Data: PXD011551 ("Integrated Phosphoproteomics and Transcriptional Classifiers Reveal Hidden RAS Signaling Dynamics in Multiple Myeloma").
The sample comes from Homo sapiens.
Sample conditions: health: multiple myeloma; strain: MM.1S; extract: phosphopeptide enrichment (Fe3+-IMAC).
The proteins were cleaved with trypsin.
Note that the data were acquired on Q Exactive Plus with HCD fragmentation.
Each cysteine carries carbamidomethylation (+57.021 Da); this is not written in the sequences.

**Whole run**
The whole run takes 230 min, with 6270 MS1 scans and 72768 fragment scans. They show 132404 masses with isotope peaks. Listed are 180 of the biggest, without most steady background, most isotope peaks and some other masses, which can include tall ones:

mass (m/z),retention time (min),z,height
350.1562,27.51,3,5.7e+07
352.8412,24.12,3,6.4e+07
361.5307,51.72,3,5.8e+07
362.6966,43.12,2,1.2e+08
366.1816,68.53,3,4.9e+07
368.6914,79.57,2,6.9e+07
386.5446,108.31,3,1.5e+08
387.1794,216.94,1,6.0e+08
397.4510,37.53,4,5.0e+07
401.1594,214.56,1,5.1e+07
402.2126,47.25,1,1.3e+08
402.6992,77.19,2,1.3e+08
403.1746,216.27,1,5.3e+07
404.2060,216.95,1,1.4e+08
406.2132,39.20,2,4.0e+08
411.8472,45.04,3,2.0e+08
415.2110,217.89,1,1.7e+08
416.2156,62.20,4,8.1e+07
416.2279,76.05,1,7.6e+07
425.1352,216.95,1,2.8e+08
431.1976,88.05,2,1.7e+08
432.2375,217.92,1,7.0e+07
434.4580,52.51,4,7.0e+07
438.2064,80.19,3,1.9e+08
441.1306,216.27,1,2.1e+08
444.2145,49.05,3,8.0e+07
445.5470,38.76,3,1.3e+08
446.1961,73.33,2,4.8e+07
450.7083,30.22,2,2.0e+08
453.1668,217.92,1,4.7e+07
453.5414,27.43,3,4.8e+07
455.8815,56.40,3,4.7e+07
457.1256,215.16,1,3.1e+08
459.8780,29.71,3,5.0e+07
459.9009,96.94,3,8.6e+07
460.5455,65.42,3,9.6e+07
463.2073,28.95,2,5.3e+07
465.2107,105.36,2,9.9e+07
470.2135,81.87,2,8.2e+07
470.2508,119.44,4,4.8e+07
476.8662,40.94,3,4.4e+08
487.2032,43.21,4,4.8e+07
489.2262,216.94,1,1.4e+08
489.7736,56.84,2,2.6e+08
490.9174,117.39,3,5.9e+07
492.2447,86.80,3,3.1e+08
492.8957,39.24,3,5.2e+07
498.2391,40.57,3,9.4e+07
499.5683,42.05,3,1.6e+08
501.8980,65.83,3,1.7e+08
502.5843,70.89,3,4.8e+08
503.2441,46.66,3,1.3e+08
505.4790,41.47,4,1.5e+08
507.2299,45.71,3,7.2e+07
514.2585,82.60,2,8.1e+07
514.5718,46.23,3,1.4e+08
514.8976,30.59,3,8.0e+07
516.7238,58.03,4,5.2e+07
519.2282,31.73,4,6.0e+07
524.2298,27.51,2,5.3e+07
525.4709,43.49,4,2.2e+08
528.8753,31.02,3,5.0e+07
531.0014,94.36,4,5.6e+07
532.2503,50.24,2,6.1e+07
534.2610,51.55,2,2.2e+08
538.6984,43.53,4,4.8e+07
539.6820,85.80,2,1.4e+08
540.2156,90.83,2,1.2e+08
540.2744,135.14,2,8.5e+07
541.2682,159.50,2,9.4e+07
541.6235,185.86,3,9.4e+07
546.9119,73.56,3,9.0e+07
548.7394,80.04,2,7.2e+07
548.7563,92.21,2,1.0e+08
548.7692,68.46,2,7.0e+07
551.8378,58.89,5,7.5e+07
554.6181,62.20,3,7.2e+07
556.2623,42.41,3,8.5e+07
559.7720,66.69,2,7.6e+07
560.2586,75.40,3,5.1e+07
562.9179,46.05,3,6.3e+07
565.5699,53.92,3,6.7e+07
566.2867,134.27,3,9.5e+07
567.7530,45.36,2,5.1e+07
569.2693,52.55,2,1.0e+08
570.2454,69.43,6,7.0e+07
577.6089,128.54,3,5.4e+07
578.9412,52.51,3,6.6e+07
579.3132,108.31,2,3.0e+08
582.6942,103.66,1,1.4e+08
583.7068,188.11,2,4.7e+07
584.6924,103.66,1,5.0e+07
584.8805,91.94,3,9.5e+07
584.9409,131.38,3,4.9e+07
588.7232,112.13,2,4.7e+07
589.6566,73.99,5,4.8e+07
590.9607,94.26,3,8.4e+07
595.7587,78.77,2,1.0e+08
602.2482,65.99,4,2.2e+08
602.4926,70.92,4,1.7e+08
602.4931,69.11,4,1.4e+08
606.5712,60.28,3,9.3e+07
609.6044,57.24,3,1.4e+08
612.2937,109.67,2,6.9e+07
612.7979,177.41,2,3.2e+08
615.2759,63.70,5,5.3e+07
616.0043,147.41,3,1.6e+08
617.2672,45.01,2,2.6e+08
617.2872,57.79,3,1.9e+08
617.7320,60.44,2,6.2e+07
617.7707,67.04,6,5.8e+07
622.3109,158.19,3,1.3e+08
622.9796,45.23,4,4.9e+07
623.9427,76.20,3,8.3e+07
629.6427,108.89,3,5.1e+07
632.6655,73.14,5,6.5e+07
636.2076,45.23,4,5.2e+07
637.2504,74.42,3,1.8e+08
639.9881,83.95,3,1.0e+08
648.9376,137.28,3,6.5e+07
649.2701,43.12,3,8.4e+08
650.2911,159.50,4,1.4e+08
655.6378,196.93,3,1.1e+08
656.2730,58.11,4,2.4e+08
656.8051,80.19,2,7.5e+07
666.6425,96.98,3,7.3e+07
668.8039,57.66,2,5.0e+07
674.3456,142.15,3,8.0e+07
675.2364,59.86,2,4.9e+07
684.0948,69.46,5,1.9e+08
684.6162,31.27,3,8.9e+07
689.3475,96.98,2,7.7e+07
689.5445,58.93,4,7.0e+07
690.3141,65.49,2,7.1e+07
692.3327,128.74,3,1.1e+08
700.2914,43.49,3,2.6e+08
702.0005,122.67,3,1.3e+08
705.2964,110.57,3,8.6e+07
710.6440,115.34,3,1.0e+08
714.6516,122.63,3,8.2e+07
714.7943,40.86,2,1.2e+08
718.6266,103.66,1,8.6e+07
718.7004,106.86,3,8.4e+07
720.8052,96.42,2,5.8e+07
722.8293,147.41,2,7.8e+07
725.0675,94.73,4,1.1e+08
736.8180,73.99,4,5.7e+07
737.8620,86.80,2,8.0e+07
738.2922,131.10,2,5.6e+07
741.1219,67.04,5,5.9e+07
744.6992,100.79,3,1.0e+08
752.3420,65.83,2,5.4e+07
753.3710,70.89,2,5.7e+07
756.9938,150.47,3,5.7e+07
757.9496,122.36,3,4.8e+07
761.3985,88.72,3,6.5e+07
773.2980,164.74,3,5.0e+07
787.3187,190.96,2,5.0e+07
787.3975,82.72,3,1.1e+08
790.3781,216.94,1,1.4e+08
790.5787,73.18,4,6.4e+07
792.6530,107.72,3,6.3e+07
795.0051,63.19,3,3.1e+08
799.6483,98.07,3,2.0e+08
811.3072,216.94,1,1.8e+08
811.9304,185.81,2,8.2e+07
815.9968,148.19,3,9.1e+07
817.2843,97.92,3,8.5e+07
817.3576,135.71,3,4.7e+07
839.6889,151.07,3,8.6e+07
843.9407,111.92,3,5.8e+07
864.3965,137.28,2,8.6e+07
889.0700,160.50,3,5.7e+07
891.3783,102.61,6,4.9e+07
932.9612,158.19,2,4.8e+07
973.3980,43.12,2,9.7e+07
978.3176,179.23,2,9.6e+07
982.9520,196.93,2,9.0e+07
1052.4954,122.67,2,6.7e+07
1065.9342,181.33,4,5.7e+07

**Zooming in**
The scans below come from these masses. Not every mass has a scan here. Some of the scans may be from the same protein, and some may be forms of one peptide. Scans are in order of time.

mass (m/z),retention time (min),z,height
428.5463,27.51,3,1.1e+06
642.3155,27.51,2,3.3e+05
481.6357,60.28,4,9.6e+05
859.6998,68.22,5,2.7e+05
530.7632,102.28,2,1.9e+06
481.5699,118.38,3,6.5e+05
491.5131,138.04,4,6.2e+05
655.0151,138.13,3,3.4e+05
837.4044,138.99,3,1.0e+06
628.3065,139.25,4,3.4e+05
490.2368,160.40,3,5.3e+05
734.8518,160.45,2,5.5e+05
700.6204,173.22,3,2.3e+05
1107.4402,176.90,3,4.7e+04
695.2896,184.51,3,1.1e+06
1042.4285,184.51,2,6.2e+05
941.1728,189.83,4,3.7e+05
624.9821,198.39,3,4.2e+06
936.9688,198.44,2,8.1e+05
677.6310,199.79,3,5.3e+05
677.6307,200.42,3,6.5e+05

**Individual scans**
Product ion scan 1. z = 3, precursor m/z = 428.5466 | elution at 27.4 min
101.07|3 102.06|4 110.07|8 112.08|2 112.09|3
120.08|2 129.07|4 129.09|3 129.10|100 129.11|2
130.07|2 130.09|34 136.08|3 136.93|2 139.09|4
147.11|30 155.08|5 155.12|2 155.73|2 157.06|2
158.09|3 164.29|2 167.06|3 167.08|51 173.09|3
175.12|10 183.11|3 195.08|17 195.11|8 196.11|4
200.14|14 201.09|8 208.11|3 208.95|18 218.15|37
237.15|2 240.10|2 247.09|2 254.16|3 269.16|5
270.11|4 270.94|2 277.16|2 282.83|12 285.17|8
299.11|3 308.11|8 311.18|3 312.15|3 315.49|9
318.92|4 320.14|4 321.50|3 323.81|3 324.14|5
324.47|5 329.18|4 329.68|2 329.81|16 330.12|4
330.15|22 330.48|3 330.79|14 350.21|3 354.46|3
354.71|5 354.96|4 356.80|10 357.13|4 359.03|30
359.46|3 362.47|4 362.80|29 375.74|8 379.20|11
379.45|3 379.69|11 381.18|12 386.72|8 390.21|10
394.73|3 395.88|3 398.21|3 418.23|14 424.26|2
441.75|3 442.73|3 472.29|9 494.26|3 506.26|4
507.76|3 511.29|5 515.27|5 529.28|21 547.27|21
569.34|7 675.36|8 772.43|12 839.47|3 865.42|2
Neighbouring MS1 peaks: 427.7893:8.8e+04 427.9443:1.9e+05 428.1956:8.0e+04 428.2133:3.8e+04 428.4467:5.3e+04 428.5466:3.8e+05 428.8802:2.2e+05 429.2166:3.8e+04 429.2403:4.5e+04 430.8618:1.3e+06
What it could be: {"KAS(ph)EIKEAEAK": "confident"}
Protein: NF-X1-type zinc finger protein NFXL1 (NFXL1, Q6ZNB6)
Assignments: 102.06 = imm. E, 129.10 = y1-H2O, 130.09 = y1-NH3, 147.11 = y1, 183.11 = b2-NH3, 200.14 = b2, 218.15 = y2, 269.16 = b3-H3PO4, 329.18 = y3-H2O, 329.68 = y6-NH3²⁺, 394.73 = y7²⁺, 395.88 = parent-H3PO4³⁺, 398.21 = b4-H3PO4, 418.23 = y4, 511.29 = b5-H3PO4, 529.28 = y10-H3PO4²⁺, 547.27 = y5, 675.36 = y6, 839.47 = b8-H3PO4

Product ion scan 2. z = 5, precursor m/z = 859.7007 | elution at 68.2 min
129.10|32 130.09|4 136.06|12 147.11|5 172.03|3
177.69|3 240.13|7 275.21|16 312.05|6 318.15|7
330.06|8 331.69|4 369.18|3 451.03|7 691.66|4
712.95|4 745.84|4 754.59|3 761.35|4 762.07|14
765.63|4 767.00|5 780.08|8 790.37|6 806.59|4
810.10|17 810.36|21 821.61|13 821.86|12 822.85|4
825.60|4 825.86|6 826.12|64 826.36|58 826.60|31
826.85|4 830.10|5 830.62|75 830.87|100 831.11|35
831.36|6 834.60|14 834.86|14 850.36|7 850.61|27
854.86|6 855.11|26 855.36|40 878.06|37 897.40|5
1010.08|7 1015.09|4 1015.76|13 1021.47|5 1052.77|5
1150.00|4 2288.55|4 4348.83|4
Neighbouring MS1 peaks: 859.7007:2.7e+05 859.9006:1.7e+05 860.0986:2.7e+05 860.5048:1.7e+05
What it could be: unidentified

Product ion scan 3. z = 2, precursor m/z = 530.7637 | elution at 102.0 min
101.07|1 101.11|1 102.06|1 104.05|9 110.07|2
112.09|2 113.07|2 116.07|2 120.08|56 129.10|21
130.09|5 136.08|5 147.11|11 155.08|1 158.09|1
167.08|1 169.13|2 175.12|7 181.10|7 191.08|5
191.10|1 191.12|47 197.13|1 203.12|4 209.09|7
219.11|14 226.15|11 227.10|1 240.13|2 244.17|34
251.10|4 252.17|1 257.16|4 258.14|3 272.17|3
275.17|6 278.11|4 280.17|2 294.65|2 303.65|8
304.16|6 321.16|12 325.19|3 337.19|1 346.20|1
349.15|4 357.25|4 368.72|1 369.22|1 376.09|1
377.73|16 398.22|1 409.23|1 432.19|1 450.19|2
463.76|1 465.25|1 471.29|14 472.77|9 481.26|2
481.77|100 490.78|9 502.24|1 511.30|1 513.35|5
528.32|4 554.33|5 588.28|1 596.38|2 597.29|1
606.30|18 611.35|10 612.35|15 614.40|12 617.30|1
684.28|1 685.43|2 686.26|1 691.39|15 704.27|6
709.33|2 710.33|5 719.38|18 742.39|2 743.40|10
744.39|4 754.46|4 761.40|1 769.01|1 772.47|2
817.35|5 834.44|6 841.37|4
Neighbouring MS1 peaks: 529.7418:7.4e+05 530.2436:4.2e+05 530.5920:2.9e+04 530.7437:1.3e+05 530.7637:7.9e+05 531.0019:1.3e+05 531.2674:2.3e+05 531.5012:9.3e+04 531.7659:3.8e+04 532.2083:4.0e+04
What it could be: {"(pyro)-QPS(ph)ATRLPK": "confident"}
Protein: Mitotic-spindle organizing protein 2A (MZT2A, Q6P582) (or a close relative)
Assignments: 101.07 = imm. Q, 101.11 = imm. K, 112.09 = imm. R-NH3, 129.10 = y1-H2O, 130.09 = y1-NH3, 147.11 = y1, 181.10 = a2, 191.08 = b2-H2O, 209.09 = b2, 226.15 = y2-H2O, 244.17 = y2, 278.11 = b3-H3PO4, 303.65 = b6-H3PO4²⁺, 349.15 = b4-H3PO4, 357.25 = y3, 376.09 = b3, 377.73 = y7-H3PO4²⁺, 450.19 = b5-H3PO4, 481.77 = parent-H3PO4²⁺, 513.35 = y4, 596.38 = y5-H2O, 606.30 = b6-H3PO4, 614.40 = y5, 685.43 = y6, 686.26 = b6-H2O, 704.27 = b6, 719.38 = b7-H3PO4, 754.46 = y7-H3PO4, 817.35 = b7

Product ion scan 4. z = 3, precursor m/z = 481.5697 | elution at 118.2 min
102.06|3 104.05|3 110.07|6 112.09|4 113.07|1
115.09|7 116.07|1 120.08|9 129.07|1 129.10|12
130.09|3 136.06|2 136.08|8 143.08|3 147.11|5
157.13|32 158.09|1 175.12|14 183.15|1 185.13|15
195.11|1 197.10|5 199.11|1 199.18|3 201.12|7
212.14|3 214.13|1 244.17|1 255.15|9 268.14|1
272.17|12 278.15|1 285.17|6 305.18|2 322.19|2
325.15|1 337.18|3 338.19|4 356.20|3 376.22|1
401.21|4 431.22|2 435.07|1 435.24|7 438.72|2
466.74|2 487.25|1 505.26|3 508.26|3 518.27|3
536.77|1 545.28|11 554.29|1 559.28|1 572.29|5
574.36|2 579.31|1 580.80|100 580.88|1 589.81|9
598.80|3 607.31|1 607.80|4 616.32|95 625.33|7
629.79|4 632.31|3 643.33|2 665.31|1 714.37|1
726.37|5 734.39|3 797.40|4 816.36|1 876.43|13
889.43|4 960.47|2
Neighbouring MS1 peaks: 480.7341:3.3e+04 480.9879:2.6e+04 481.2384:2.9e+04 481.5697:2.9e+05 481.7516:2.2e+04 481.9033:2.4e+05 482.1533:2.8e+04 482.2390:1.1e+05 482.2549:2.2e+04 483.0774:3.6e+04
What it could be: {"LAAGRPFNT(ph)YPR": "confident"}
Protein: Serine/threonine-protein kinase PAK 4 (PAK4, O96013)
Assignments: 112.09 = imm. R-NH3, 115.09 = int. AA-CO, 120.08 = imm. F, 129.07 = int. AG, 136.08 = imm. Y, 143.08 = int. AA, 157.13 = a2, 158.09 = y1-NH3, 175.12 = y1, 185.13 = b2, 214.13 = int. GR, 255.15 = y2-NH3, 272.17 = y2, 285.17 = int. AGR, 356.20 = int. AAGR, 435.24 = y3, 438.72 = y7-H3PO4²⁺, 545.28 = y9-H3PO4²⁺, 580.80 = y10-H3PO4²⁺, 616.32 = y11-H3PO4²⁺, 629.79 = y10²⁺, 632.31 = y5-H3PO4, 665.31 = y11²⁺, 876.43 = y7-H3PO4

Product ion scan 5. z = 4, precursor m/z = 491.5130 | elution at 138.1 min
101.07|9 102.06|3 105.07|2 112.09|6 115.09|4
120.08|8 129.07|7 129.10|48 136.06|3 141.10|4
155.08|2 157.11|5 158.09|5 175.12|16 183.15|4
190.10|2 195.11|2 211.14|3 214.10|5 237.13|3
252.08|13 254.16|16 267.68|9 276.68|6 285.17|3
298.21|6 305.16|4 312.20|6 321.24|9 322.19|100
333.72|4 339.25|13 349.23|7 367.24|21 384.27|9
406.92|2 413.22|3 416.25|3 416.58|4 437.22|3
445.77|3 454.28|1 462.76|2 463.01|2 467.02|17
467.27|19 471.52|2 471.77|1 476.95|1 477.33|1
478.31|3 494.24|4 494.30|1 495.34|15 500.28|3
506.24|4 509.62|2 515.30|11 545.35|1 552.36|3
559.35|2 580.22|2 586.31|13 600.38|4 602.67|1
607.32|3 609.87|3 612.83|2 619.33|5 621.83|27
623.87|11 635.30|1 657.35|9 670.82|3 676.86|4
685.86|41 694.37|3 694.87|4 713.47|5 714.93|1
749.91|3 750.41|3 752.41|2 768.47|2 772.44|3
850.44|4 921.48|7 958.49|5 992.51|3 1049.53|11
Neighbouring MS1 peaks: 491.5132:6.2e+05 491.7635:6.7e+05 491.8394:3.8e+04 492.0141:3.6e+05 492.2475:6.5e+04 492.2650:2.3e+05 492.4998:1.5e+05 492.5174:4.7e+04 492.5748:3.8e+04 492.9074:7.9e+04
What it could be: {"RPIKGAAGRPLELS(ph)DFR": "confident"}
Protein: Lamina-associated polypeptide 2, isoforms beta/gamma (TMPO, P42167)
Assignments: 101.07 = int. GA-CO, 102.06 = imm. E, 112.09 = imm. R-NH3, 120.08 = imm. F, 129.07 = int. GA, 157.11 = y1-H2O, 158.09 = y1-NH3, 175.12 = y1, 183.15 = int. PI-CO, 211.14 = int. PI, 237.13 = b2-NH3, 254.16 = b2, 267.68 = b5-H2O²⁺, 276.68 = b5²⁺, 285.17 = int. AGR, 305.16 = y2-NH3, 312.20 = b6²⁺, 322.19 = y2, 339.25 = a3, 349.23 = b3-H2O, 367.24 = b3, 416.25 = b12³⁺, 416.58 = b12³⁺ 13C, 437.22 = y3, 445.77 = b9-NH3²⁺, 454.28 = b9²⁺, 467.02 = parent-H3PO4⁴⁺, 467.27 = parent-H3PO4⁴⁺ 13C, 477.33 = b4-H2O, 478.31 = b4-NH3, 494.30 = b10-NH3²⁺, 495.34 = b4, 506.24 = y4-H3PO4, 552.36 = b5, 559.35 = b11²⁺, 586.31 = y10-H3PO4²⁺, 619.33 = y5-H3PO4, 621.83 = y11-H3PO4²⁺, 623.87 = b12²⁺, 635.30 = y10²⁺, 657.35 = y12-H3PO4²⁺, 670.82 = y11²⁺, 685.86 = y13-H3PO4²⁺, 714.93 = b14-H3PO4²⁺, 749.91 = y14-H3PO4²⁺, 750.41 = y14-H3PO4²⁺ 13C, 772.44 = b15-H3PO4²⁺, 958.49 = y8-H3PO4

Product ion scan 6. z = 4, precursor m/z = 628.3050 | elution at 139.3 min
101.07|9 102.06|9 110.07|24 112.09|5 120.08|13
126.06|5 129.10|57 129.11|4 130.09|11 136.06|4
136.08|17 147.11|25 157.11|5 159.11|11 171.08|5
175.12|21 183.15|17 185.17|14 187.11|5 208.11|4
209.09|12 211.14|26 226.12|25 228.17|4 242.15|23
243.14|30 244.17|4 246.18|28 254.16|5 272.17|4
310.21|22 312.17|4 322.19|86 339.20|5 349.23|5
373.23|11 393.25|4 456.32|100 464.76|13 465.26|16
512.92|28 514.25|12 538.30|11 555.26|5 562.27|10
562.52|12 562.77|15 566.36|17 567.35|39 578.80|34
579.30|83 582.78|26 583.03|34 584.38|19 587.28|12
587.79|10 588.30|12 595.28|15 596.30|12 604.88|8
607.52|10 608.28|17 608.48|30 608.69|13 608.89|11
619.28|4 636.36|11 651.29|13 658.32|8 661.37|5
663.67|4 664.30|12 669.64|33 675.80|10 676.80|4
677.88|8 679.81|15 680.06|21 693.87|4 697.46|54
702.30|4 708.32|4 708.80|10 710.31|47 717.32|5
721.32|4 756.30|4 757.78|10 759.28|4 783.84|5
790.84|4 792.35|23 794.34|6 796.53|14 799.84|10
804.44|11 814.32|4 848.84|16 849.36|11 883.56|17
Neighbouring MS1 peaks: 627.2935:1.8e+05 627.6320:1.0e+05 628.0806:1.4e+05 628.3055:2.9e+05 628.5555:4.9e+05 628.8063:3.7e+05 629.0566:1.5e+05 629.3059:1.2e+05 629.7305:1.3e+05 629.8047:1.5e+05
What it could be: {"NKS(ph)TSSAM(ox)SGSHQDLSVIQPIVK": "possible", "NKSTS(ph)SAM(ox)SGSHQDLSVIQPIVK": "unlikely", "NKSTSS(ph)AM(ox)SGSHQDLSVIQPIVK": "unlikely", "NKST(ph)SSAM(ox)SGSHQDLSVIQPIVK": "unlikely"}
Protein: Rab-3A-interacting protein (RAB3IP, Q96QF0)
Assignments under the best match: 101.07 = imm. Q, 110.07 = imm. H, 129.10 = y1-H2O, 130.09 = y1-NH3, 147.11 = y1, 226.12 = b2-NH3, 228.17 = y2-H2O, 243.14 = b2, 246.18 = y2, 310.21 = int. PIV, 312.17 = b3-H3PO4, 339.20 = int. IQP, 349.23 = y6²⁺, 456.32 = y4, 567.35 = y5-NH3, 584.38 = y5, 587.28 = b6-H3PO4, 658.32 = b7-H3PO4, 697.46 = y6, 708.80 = b14-H3PO4²⁺, 756.30 = b7, 757.78 = b14²⁺, 796.53 = y7, 804.44 = y15²⁺, 814.32 = b15²⁺, 848.84 = b16-H2O²⁺, 883.56 = y8

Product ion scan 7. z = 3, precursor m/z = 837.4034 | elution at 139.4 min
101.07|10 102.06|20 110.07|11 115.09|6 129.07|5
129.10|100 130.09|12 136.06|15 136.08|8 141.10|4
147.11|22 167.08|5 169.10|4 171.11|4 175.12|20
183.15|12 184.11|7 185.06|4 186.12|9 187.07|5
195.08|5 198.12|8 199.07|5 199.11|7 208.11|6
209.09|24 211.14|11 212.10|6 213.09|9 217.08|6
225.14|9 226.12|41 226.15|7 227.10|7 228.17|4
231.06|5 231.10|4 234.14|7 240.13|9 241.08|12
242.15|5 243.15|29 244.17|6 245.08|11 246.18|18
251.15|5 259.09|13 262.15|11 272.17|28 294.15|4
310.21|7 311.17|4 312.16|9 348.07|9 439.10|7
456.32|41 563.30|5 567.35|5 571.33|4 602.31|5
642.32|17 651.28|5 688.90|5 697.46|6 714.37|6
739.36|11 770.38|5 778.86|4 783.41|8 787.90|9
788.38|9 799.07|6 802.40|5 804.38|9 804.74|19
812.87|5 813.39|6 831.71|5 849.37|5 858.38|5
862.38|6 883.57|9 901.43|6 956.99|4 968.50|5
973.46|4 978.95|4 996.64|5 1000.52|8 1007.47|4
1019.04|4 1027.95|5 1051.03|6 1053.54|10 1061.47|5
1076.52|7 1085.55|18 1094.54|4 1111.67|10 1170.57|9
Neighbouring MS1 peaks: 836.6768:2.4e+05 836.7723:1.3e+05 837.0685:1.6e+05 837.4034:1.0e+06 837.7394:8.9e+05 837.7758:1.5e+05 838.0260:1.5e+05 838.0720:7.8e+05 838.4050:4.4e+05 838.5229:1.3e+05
What it could be: {"NKS(ph)TSSAM(ox)SGSHQDLSVIQPIVK": "likely", "NKSTS(ph)SAM(ox)SGSHQDLSVIQPIVK": "unlikely", "NKST(ph)SSAM(ox)SGSHQDLSVIQPIVK": "unlikely"}
Protein: Rab-3A-interacting protein (RAB3IP, Q96QF0)
Assignments under the best match: 101.07 = imm. Q, 110.07 = imm. H, 129.10 = y1-H2O, 130.09 = y1-NH3, 147.11 = y1, 225.14 = b2-H2O, 226.12 = b2-NH3, 228.17 = y2-H2O, 243.15 = b2, 246.18 = y2, 310.21 = int. PIV, 312.16 = b3-H3PO4, 456.32 = y4, 567.35 = y5-NH3, 651.28 = b13-H3PO4²⁺, 688.90 = y12²⁺, 697.46 = y6, 804.74 = parent-H3PO4³⁺, 858.38 = b17-H3PO4²⁺, 883.57 = y8, 956.99 = y18²⁺, 968.50 = y19-CH4SO²⁺, 978.95 = b19-H3PO4²⁺, 996.64 = y9, 1000.52 = y19²⁺, 1027.95 = b19²⁺, 1051.03 = y20²⁺, 1085.55 = y21-H3PO4²⁺, 1111.67 = y10

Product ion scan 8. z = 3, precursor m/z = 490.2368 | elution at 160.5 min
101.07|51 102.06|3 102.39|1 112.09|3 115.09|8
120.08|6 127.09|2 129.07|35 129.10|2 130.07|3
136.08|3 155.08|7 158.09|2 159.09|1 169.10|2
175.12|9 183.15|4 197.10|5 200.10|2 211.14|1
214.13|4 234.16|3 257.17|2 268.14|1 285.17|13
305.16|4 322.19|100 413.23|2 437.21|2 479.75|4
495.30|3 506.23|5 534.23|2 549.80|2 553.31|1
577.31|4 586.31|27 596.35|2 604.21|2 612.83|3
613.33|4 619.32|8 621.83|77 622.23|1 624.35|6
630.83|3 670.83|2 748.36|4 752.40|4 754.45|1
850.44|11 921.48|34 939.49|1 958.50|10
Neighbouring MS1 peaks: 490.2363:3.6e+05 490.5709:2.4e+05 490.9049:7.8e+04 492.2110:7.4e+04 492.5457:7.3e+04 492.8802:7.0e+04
Compared with scan 5, this peptide measures about 494.33 Da lighter. Shared peaks include that scan's y1, y2, y3 and y11²⁺.
What it could be: {"GAAGRPLELS(ph)DFR": "confident"}
Protein: Lamina-associated polypeptide 2, isoforms beta/gamma (TMPO, P42167)
Assignments: 101.07 = a2, 102.06 = imm. E, 112.09 = imm. R-NH3, 120.08 = imm. F, 129.07 = b2, 158.09 = y1-NH3, 175.12 = y1, 183.15 = int. PL-CO, 200.10 = b3, 211.14 = int. PL, 214.13 = int. GR, 285.17 = int. AGR, 305.16 = y2-NH3, 322.19 = y2, 413.23 = b5, 437.21 = y3, 479.75 = y8-H3PO4²⁺, 506.23 = y4-H3PO4, 586.31 = y10-H3PO4²⁺, 604.21 = y4, 619.32 = y5-H3PO4, 621.83 = y11-H3PO4²⁺, 670.83 = y11²⁺, 748.36 = y6-H3PO4, 752.40 = b8, 958.50 = y8-H3PO4

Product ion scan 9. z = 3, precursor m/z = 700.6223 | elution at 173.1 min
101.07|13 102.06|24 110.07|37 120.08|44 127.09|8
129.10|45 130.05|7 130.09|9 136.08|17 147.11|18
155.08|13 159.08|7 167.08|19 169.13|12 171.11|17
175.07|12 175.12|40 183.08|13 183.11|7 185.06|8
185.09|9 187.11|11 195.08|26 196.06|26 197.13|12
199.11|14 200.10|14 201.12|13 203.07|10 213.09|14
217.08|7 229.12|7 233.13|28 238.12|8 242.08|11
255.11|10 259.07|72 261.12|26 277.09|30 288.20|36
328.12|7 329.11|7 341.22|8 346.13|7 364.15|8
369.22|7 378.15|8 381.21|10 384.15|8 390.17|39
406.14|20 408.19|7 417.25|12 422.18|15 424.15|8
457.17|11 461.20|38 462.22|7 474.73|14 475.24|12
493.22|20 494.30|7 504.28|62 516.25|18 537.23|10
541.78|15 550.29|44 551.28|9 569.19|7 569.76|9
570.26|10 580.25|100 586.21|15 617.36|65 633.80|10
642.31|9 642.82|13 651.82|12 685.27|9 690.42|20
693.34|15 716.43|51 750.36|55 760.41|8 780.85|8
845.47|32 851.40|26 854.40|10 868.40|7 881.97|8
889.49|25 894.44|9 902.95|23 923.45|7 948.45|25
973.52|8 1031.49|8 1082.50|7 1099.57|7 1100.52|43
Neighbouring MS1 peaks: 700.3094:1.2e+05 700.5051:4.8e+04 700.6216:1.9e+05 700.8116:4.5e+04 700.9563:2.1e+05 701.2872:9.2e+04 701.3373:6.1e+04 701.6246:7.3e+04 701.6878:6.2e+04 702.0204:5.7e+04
What it could be: {"EM(ox)FPYEAST(ph)PTGISASCR": "probable", "EM(ox)FPYEAS(ph)TPTGISASCR": "unlikely"}
Protein: Lamina-associated polypeptide 2, isoforms beta/gamma (TMPO, P42167)
Assignments under the best match: 102.06 = a1, 120.08 = imm. F, 136.08 = imm. Y, 175.12 = y1, 213.09 = b2-CH4SO, 259.07 = b2-H2O, 277.09 = b2, 364.15 = int. YEA, 390.17 = int. PYE, 406.14 = b3-H2O, 422.18 = y3, 424.15 = b3, 461.20 = int. PYEA, 474.73 = y9²⁺, 493.22 = y4, 516.25 = y10-H3PO4²⁺, 537.23 = int. FPYE, 580.25 = y5, 693.34 = y6, 750.36 = y7, 851.40 = y8, 948.45 = y9, 1031.49 = y10-H3PO4

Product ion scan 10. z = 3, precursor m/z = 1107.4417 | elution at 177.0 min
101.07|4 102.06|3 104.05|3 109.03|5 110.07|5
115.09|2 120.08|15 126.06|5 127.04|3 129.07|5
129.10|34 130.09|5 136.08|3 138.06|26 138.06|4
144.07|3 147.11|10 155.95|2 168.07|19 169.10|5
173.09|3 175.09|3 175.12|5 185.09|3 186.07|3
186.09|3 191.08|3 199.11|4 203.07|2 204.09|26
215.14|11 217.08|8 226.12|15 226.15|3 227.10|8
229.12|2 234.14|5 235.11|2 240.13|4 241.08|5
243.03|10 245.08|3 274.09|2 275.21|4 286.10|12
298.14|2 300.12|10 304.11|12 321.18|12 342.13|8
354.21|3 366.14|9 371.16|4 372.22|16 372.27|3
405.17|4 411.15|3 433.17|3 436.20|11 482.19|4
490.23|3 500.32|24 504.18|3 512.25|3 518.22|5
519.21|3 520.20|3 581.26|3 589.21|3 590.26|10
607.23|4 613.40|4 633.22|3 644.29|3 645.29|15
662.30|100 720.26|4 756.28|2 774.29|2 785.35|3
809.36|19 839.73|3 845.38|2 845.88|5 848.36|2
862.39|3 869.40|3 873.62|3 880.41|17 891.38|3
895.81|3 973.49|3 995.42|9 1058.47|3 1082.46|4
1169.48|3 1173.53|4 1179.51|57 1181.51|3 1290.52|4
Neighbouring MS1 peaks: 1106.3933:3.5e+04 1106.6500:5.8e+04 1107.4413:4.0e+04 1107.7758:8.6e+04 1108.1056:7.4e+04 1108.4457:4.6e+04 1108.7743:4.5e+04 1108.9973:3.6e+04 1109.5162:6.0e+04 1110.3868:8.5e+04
What it could be: {"TDSFSSMTSDSDTTS(ph)PTGQQPSDAFPEDSSK": "possible", "TDSFSSMTS(ph)DSDTTSPTGQQPSDAFPEDSSK": "unlikely", "TDSFSSMT(ph)SDSDTTSPTGQQPSDAFPEDSSK": "unlikely", "TDSFSSMTSDS(ph)DTTSPTGQQPSDAFPEDSSK": "unlikely"}
Protein: Rho GTPase-activating protein 25 (ARHGAP25, P42331), if the peptide is right
Assignments under the best match: 101.07 = imm. Q, 102.06 = imm. E, 104.05 = imm. M, 120.08 = imm. F, 129.10 = y1-H2O, 130.09 = y1-NH3, 147.11 = y1, 185.09 = int. PS, 186.09 = int. GQ, 199.11 = int. PT, 203.07 = int. DS, 217.08 = b2, 226.12 = int. QP, 227.10 = int. PE, 234.14 = y2, 235.11 = int. SF, 245.08 = int. ED, 286.10 = b3-H2O, 300.12 = int. PSD, 304.11 = b3, 321.18 = y3, 342.13 = int. PED, 371.16 = int. PSDA, 433.17 = b4-H2O, 436.20 = y4, 512.25 = int. PTGQQ, 518.22 = int. PSDAF, 520.20 = b5-H2O, 581.26 = y11-H2O²⁺, 590.26 = y11²⁺, 607.23 = b6-H2O, 644.29 = y6-H2O, 662.30 = y6, 756.28 = b7, 809.36 = y7, 845.88 = y16²⁺, 862.39 = y8-H2O, 880.41 = y8, 995.42 = y9, 1082.46 = y10, 1179.51 = y11

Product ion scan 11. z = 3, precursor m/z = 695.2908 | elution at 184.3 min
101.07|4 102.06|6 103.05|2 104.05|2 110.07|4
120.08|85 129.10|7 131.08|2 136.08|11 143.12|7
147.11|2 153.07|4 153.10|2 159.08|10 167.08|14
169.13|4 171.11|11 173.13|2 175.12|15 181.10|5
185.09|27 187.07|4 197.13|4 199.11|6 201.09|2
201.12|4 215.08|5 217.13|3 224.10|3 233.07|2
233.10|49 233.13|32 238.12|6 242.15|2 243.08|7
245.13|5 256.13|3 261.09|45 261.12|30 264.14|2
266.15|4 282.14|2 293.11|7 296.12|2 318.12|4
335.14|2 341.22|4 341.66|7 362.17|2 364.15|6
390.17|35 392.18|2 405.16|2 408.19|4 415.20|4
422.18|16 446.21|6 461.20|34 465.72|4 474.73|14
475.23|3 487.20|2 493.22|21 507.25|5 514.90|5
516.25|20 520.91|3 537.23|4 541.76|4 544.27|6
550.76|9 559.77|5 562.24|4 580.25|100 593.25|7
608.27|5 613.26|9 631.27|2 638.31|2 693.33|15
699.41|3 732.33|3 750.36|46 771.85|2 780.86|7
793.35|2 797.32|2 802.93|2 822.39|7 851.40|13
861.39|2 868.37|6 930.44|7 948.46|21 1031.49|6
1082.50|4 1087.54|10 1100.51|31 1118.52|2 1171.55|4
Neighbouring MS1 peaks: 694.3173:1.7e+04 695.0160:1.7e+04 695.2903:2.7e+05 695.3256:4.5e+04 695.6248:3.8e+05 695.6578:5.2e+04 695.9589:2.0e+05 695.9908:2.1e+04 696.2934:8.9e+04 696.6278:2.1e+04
Compared with scan 9, this peptide measures about 15.99 Da lighter. Recurring here: that scan's y3, y4, y5, y6, y7, y8, y9 and y9²⁺. Shifted by that mass: scan 9's b2 to 261.09.
What it could be: {"EMFPYEAST(ph)PTGISASCR": "probable"}
Protein: Lamina-associated polypeptide 2, isoforms beta/gamma (TMPO, P42167)
Assignments: 102.06 = a1, 104.05 = imm. M, 120.08 = imm. F, 131.08 = int. AS-CO, 136.08 = imm. Y, 143.12 = int. GI-CO, 159.08 = int. AS, 171.11 = int. GI, 173.13 = int. IS-CO, 175.12 = y1, 181.10 = int. PT-H2O, 199.11 = int. PT, 201.09 = int. EA, 201.12 = int. IS, 217.13 = int. FP-CO, 233.10 = a2, 233.13 = int. PY-CO, 238.12 = int. PTG-H2O, 243.08 = b2-H2O, 245.13 = int. FP, 256.13 = int. PTG, 261.09 = b2, 261.12 = int. PY, 293.11 = int. YE, 318.12 = y2-NH3, 390.17 = int. PYE, 405.16 = y3-NH3, 408.19 = int. FPY, 422.18 = y3, 461.20 = int. PYEA, 465.72 = y9-H2O²⁺, 474.73 = y9²⁺, 487.20 = b4-H2O, 493.22 = y4, 516.25 = y10-H3PO4²⁺, 537.23 = int. FPYE, 559.77 = y11-H3PO4²⁺, 562.24 = y5-H2O, 580.25 = y5, 693.33 = y6, 750.36 = y7, 797.32 = b6, 851.40 = y8, 930.44 = y9-H2O, 948.46 = y9, 1031.49 = y10-H3PO4, 1118.52 = y11-H3PO4

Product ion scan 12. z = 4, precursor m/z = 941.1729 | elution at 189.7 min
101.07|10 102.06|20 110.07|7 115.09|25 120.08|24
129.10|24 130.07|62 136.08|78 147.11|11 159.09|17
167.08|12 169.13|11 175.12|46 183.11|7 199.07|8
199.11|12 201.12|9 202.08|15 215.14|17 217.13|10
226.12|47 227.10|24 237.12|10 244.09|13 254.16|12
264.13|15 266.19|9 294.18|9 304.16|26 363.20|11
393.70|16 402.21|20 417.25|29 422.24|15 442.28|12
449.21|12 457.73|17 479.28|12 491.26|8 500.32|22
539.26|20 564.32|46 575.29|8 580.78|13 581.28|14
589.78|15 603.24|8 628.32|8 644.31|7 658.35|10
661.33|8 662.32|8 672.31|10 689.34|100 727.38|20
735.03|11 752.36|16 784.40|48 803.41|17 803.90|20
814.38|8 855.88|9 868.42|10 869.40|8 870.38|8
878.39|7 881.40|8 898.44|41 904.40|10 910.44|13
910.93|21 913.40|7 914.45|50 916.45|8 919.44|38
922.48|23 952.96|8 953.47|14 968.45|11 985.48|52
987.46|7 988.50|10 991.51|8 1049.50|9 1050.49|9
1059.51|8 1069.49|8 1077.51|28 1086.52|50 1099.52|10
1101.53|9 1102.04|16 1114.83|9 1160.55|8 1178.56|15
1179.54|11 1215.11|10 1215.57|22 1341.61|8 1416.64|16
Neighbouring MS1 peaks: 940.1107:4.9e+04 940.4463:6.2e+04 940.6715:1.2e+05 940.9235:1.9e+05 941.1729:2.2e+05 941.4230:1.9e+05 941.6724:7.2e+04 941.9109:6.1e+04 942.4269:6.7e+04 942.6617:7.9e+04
What it could be: {"RPYTGNPQYTYNNWS(ph)PPVQSNETSNGYFLER as its M+2 isotope": "probable", "RPYTGNPQYTYNN(deam)WS(ph)PPVQSNETSNGYFLER as its M+1 isotope": "unlikely"}
Protein: Ubiquitin carboxyl-terminal hydrolase 9X (USP9X, Q93008)
Assignments under the best match: 101.07 = imm. Q, 102.06 = imm. E, 120.08 = imm. F, 136.08 = imm. Y, 159.09 = imm. W, 175.12 = y1, 202.08 = int. SN, 226.12 = int. PQ, 244.09 = int. NE, 254.16 = b2, 294.18 = int. PPV, 304.16 = y2, 393.70 = b7²⁺, 417.25 = y3, 422.24 = int. PPVQ, 449.21 = b8-NH3²⁺, 457.73 = b8²⁺, 539.26 = b9²⁺, 564.32 = y4, 575.29 = b5, 580.78 = b10-H2O²⁺, 581.28 = b10-H2O²⁺ 13C, 589.78 = b10²⁺, 672.31 = b6-NH3, 689.34 = b6, 727.38 = y5, 784.40 = y6, 869.40 = b14-H2O²⁺, 878.39 = b14²⁺, 898.44 = y7, 910.44 = y16-H2O²⁺, 910.93 = y16-NH3²⁺, 914.45 = b8, 919.44 = y16²⁺, 968.45 = y8-NH3, 985.48 = y8, 1059.51 = b9-H2O, 1069.49 = y9-NH3, 1077.51 = b9, 1086.52 = y9, 1160.55 = b10-H2O, 1178.56 = b10, 1215.57 = y10, 1341.61 = b11, 1416.64 = y12

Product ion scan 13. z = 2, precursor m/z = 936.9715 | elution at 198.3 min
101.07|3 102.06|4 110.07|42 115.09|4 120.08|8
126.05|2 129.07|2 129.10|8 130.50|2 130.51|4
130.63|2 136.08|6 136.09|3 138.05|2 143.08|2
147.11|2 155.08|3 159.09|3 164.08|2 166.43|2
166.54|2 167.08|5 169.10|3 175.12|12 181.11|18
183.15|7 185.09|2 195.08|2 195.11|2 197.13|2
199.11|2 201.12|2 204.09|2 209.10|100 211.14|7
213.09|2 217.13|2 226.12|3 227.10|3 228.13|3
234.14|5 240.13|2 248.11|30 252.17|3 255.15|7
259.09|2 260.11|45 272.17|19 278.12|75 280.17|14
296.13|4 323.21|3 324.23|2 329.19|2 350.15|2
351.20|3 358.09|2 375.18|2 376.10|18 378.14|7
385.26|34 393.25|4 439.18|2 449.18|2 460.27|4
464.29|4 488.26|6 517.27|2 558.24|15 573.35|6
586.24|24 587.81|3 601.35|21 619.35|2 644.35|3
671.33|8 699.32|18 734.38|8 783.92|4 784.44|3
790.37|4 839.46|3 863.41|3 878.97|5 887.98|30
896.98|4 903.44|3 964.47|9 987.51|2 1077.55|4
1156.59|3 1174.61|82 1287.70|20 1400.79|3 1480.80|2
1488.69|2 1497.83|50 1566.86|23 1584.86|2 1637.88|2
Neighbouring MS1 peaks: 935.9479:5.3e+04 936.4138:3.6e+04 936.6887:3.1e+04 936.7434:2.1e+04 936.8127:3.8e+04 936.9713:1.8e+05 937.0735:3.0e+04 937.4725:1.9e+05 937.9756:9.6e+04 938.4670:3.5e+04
What it could be: {"HAS(ph)PILPITEFSDIPR": "confident"}
Protein: Lamina-associated polypeptide 2, isoforms beta/gamma (TMPO, P42167)
Assignments: 102.06 = imm. E, 110.07 = imm. H, 120.08 = imm. F, 175.12 = y1, 181.11 = a2, 183.15 = int. PI-CO, 209.10 = b2, 211.14 = int. PI, 255.15 = y2-NH3, 272.17 = y2, 278.12 = b3-H3PO4, 324.23 = int. PIL, 358.09 = b3-H2O, 375.18 = b4-H3PO4, 376.10 = b3, 378.14 = int. S(ph)PI, 385.26 = y3, 449.18 = int. AS(ph)PI, 488.26 = b5-H3PO4, 558.24 = a5, 586.24 = b5, 587.81 = y10²⁺, 601.35 = b6-H3PO4, 644.35 = y11²⁺, 671.33 = a6, 699.32 = b6, 734.38 = y6, 887.98 = parent-H3PO4²⁺, 964.47 = y8, 1077.55 = y9, 1156.59 = y10-H2O, 1174.61 = y10, 1287.70 = y11, 1400.79 = y12, 1480.80 = y13-NH3, 1488.69 = b13, 1497.83 = y13, 1566.86 = y14-H3PO4, 1637.88 = y15-H3PO4

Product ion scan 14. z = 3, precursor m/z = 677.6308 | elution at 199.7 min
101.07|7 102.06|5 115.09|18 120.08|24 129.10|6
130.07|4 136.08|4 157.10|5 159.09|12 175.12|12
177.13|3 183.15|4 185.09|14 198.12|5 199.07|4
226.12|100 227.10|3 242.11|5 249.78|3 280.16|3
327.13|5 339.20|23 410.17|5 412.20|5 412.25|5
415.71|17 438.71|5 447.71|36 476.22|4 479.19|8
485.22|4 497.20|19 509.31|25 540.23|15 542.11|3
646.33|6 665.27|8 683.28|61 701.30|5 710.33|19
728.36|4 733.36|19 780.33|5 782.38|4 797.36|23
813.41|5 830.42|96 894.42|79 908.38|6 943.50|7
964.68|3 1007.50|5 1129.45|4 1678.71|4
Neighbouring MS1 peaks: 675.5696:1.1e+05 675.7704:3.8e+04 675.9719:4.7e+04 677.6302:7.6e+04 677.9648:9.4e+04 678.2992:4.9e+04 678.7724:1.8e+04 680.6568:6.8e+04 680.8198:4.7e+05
What it could be: {"S(ph)TSEGAWPQLPSGLSM(ox)MR": "unlikely", "S(ph)TSEGAWPQLPSGLSMM(ox)R": "unlikely", "STS(ph)EGAWPQLPSGLSM(ox)MR": "unlikely", "ST(ph)SEGAWPQLPSGLSM(ox)MR": "unlikely"}
Protein: Gasdermin-D (GSDMD, P57764)
Assignments under the best match: 101.07 = imm. Q, 102.06 = imm. E, 159.09 = imm. W, 175.12 = y1, 227.10 = y3²⁺, 242.11 = int. PSG, 339.20 = int. PQL, 412.20 = int. WPQ, 415.71 = y8-CH4SO²⁺, 438.71 = y8-H2O²⁺, 447.71 = y8²⁺, 476.22 = y4-CH4SO, 540.23 = y4, 646.33 = y6-CH4SO, 701.30 = b7-H3PO4, 710.33 = y6, 733.36 = y7-CH4SO, 780.33 = y7-NH3, 797.36 = y7, 830.42 = y8-CH4SO, 894.42 = y8, 943.50 = y9-CH4SO, 1007.50 = y9

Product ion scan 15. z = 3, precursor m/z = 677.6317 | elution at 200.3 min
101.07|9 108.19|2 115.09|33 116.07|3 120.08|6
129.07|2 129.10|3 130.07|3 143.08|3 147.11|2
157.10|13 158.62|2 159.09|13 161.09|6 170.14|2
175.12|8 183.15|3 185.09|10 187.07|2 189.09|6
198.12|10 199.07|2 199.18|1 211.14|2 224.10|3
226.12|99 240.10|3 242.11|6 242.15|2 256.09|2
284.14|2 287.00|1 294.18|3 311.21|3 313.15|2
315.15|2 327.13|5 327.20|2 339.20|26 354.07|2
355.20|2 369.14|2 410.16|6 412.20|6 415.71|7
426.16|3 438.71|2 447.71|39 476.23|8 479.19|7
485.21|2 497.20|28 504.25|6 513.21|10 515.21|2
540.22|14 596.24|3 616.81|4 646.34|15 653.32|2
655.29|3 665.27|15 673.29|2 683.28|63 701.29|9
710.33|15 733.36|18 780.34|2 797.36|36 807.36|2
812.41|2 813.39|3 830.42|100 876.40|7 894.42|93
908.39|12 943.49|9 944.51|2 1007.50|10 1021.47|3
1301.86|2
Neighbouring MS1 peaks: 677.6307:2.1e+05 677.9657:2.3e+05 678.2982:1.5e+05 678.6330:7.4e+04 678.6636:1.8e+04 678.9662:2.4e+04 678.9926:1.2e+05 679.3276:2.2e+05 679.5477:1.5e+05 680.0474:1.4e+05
What it could be: {"STS(ph)EGAWPQLPSGLSM(ox)MR": "possible", "STS(ph)EGAWPQLPSGLSMM(ox)R": "unlikely", "S(ph)TSEGAWPQLPSGLSM(ox)MR": "unlikely"}
Protein: Gasdermin-D (GSDMD, P57764)
Assignments under the best match: 101.07 = imm. Q, 159.09 = imm. W, 161.09 = a2, 175.12 = y1, 189.09 = b2, 224.10 = int. PSG-H2O, 242.11 = int. PSG, 339.20 = int. PQL, 354.07 = int. S(ph)EG, 355.20 = int. LPSG, 412.20 = int. WPQ, 415.71 = y8-CH4SO²⁺, 438.71 = y8-H2O²⁺, 447.71 = y8²⁺, 476.23 = y4-CH4SO, 504.25 = y9²⁺, 515.21 = b6-H3PO4, 540.22 = y4, 616.81 = y11²⁺, 646.34 = y6-CH4SO, 653.32 = y5, 701.29 = b7-H3PO4, 710.33 = y6, 733.36 = y7-CH4SO, 780.34 = y7-NH3, 797.36 = y7, 830.42 = y8-CH4SO, 876.40 = y8-H2O, 894.42 = y8, 1007.50 = y9

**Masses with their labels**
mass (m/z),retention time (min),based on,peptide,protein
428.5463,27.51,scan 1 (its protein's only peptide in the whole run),KAS(ph)EIKEAEAK,NFXL1 (rests on one peptide)
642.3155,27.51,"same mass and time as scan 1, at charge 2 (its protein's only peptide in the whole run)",KAS(ph)EIKEAEAK,NFXL1 (rests on one peptide)
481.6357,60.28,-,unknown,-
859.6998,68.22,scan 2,unknown,-
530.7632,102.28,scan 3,(pyro)-QPS(ph)ATRLPK,MZT2A (or a close relative)
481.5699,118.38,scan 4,LAAGRPFNT(ph)YPR,PAK4
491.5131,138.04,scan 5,RPIKGAAGRPLELS(ph)DFR,TMPO
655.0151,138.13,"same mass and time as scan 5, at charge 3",RPIKGAAGRPLELS(ph)DFR,TMPO
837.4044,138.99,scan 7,NKS(ph)TSSAM(ox)SGSHQDLSVIQPIVK (site uncertain),RAB3IP
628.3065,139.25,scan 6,NKS(ph)TSSAM(ox)SGSHQDLSVIQPIVK (site uncertain),RAB3IP
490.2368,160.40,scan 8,GAAGRPLELS(ph)DFR,TMPO
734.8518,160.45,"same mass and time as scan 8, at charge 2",GAAGRPLELS(ph)DFR,TMPO
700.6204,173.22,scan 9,EM(ox)FPYEAST(ph)PTGISASCR (site uncertain),TMPO
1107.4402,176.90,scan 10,TDSFSSMTSDSDTTS(ph)PTGQQPSDAFPEDSSK (only a guess),"ARHGAP25, if the peptide is right"
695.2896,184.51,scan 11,EMFPYEAST(ph)PTGISASCR,TMPO
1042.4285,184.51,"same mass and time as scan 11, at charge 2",EMFPYEAST(ph)PTGISASCR,TMPO
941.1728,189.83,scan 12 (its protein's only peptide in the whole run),RPYTGNPQYTYNNWS(ph)PPVQSNETSNGYFLER as its M+2 isotope,USP9X (rests on one peptide)
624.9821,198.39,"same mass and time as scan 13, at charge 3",HAS(ph)PILPITEFSDIPR,TMPO
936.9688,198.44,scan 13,HAS(ph)PILPITEFSDIPR,TMPO
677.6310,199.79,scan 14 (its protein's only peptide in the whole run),S(ph)TSEGAWPQLPSGLSM(ox)MR (site uncertain),GSDMD (rests on one peptide)
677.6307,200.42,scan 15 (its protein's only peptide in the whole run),STS(ph)EGAWPQLPSGLSM(ox)MR (site uncertain),GSDMD (rests on one peptide)

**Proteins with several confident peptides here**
- Scans 5, 8, 9, 11 and 13: 4 peptides of Lamina-associated polypeptide 2, isoforms beta/gamma (TMPO, P42167). These scans cover residues 304-319 and 347-381 of its 454 residues.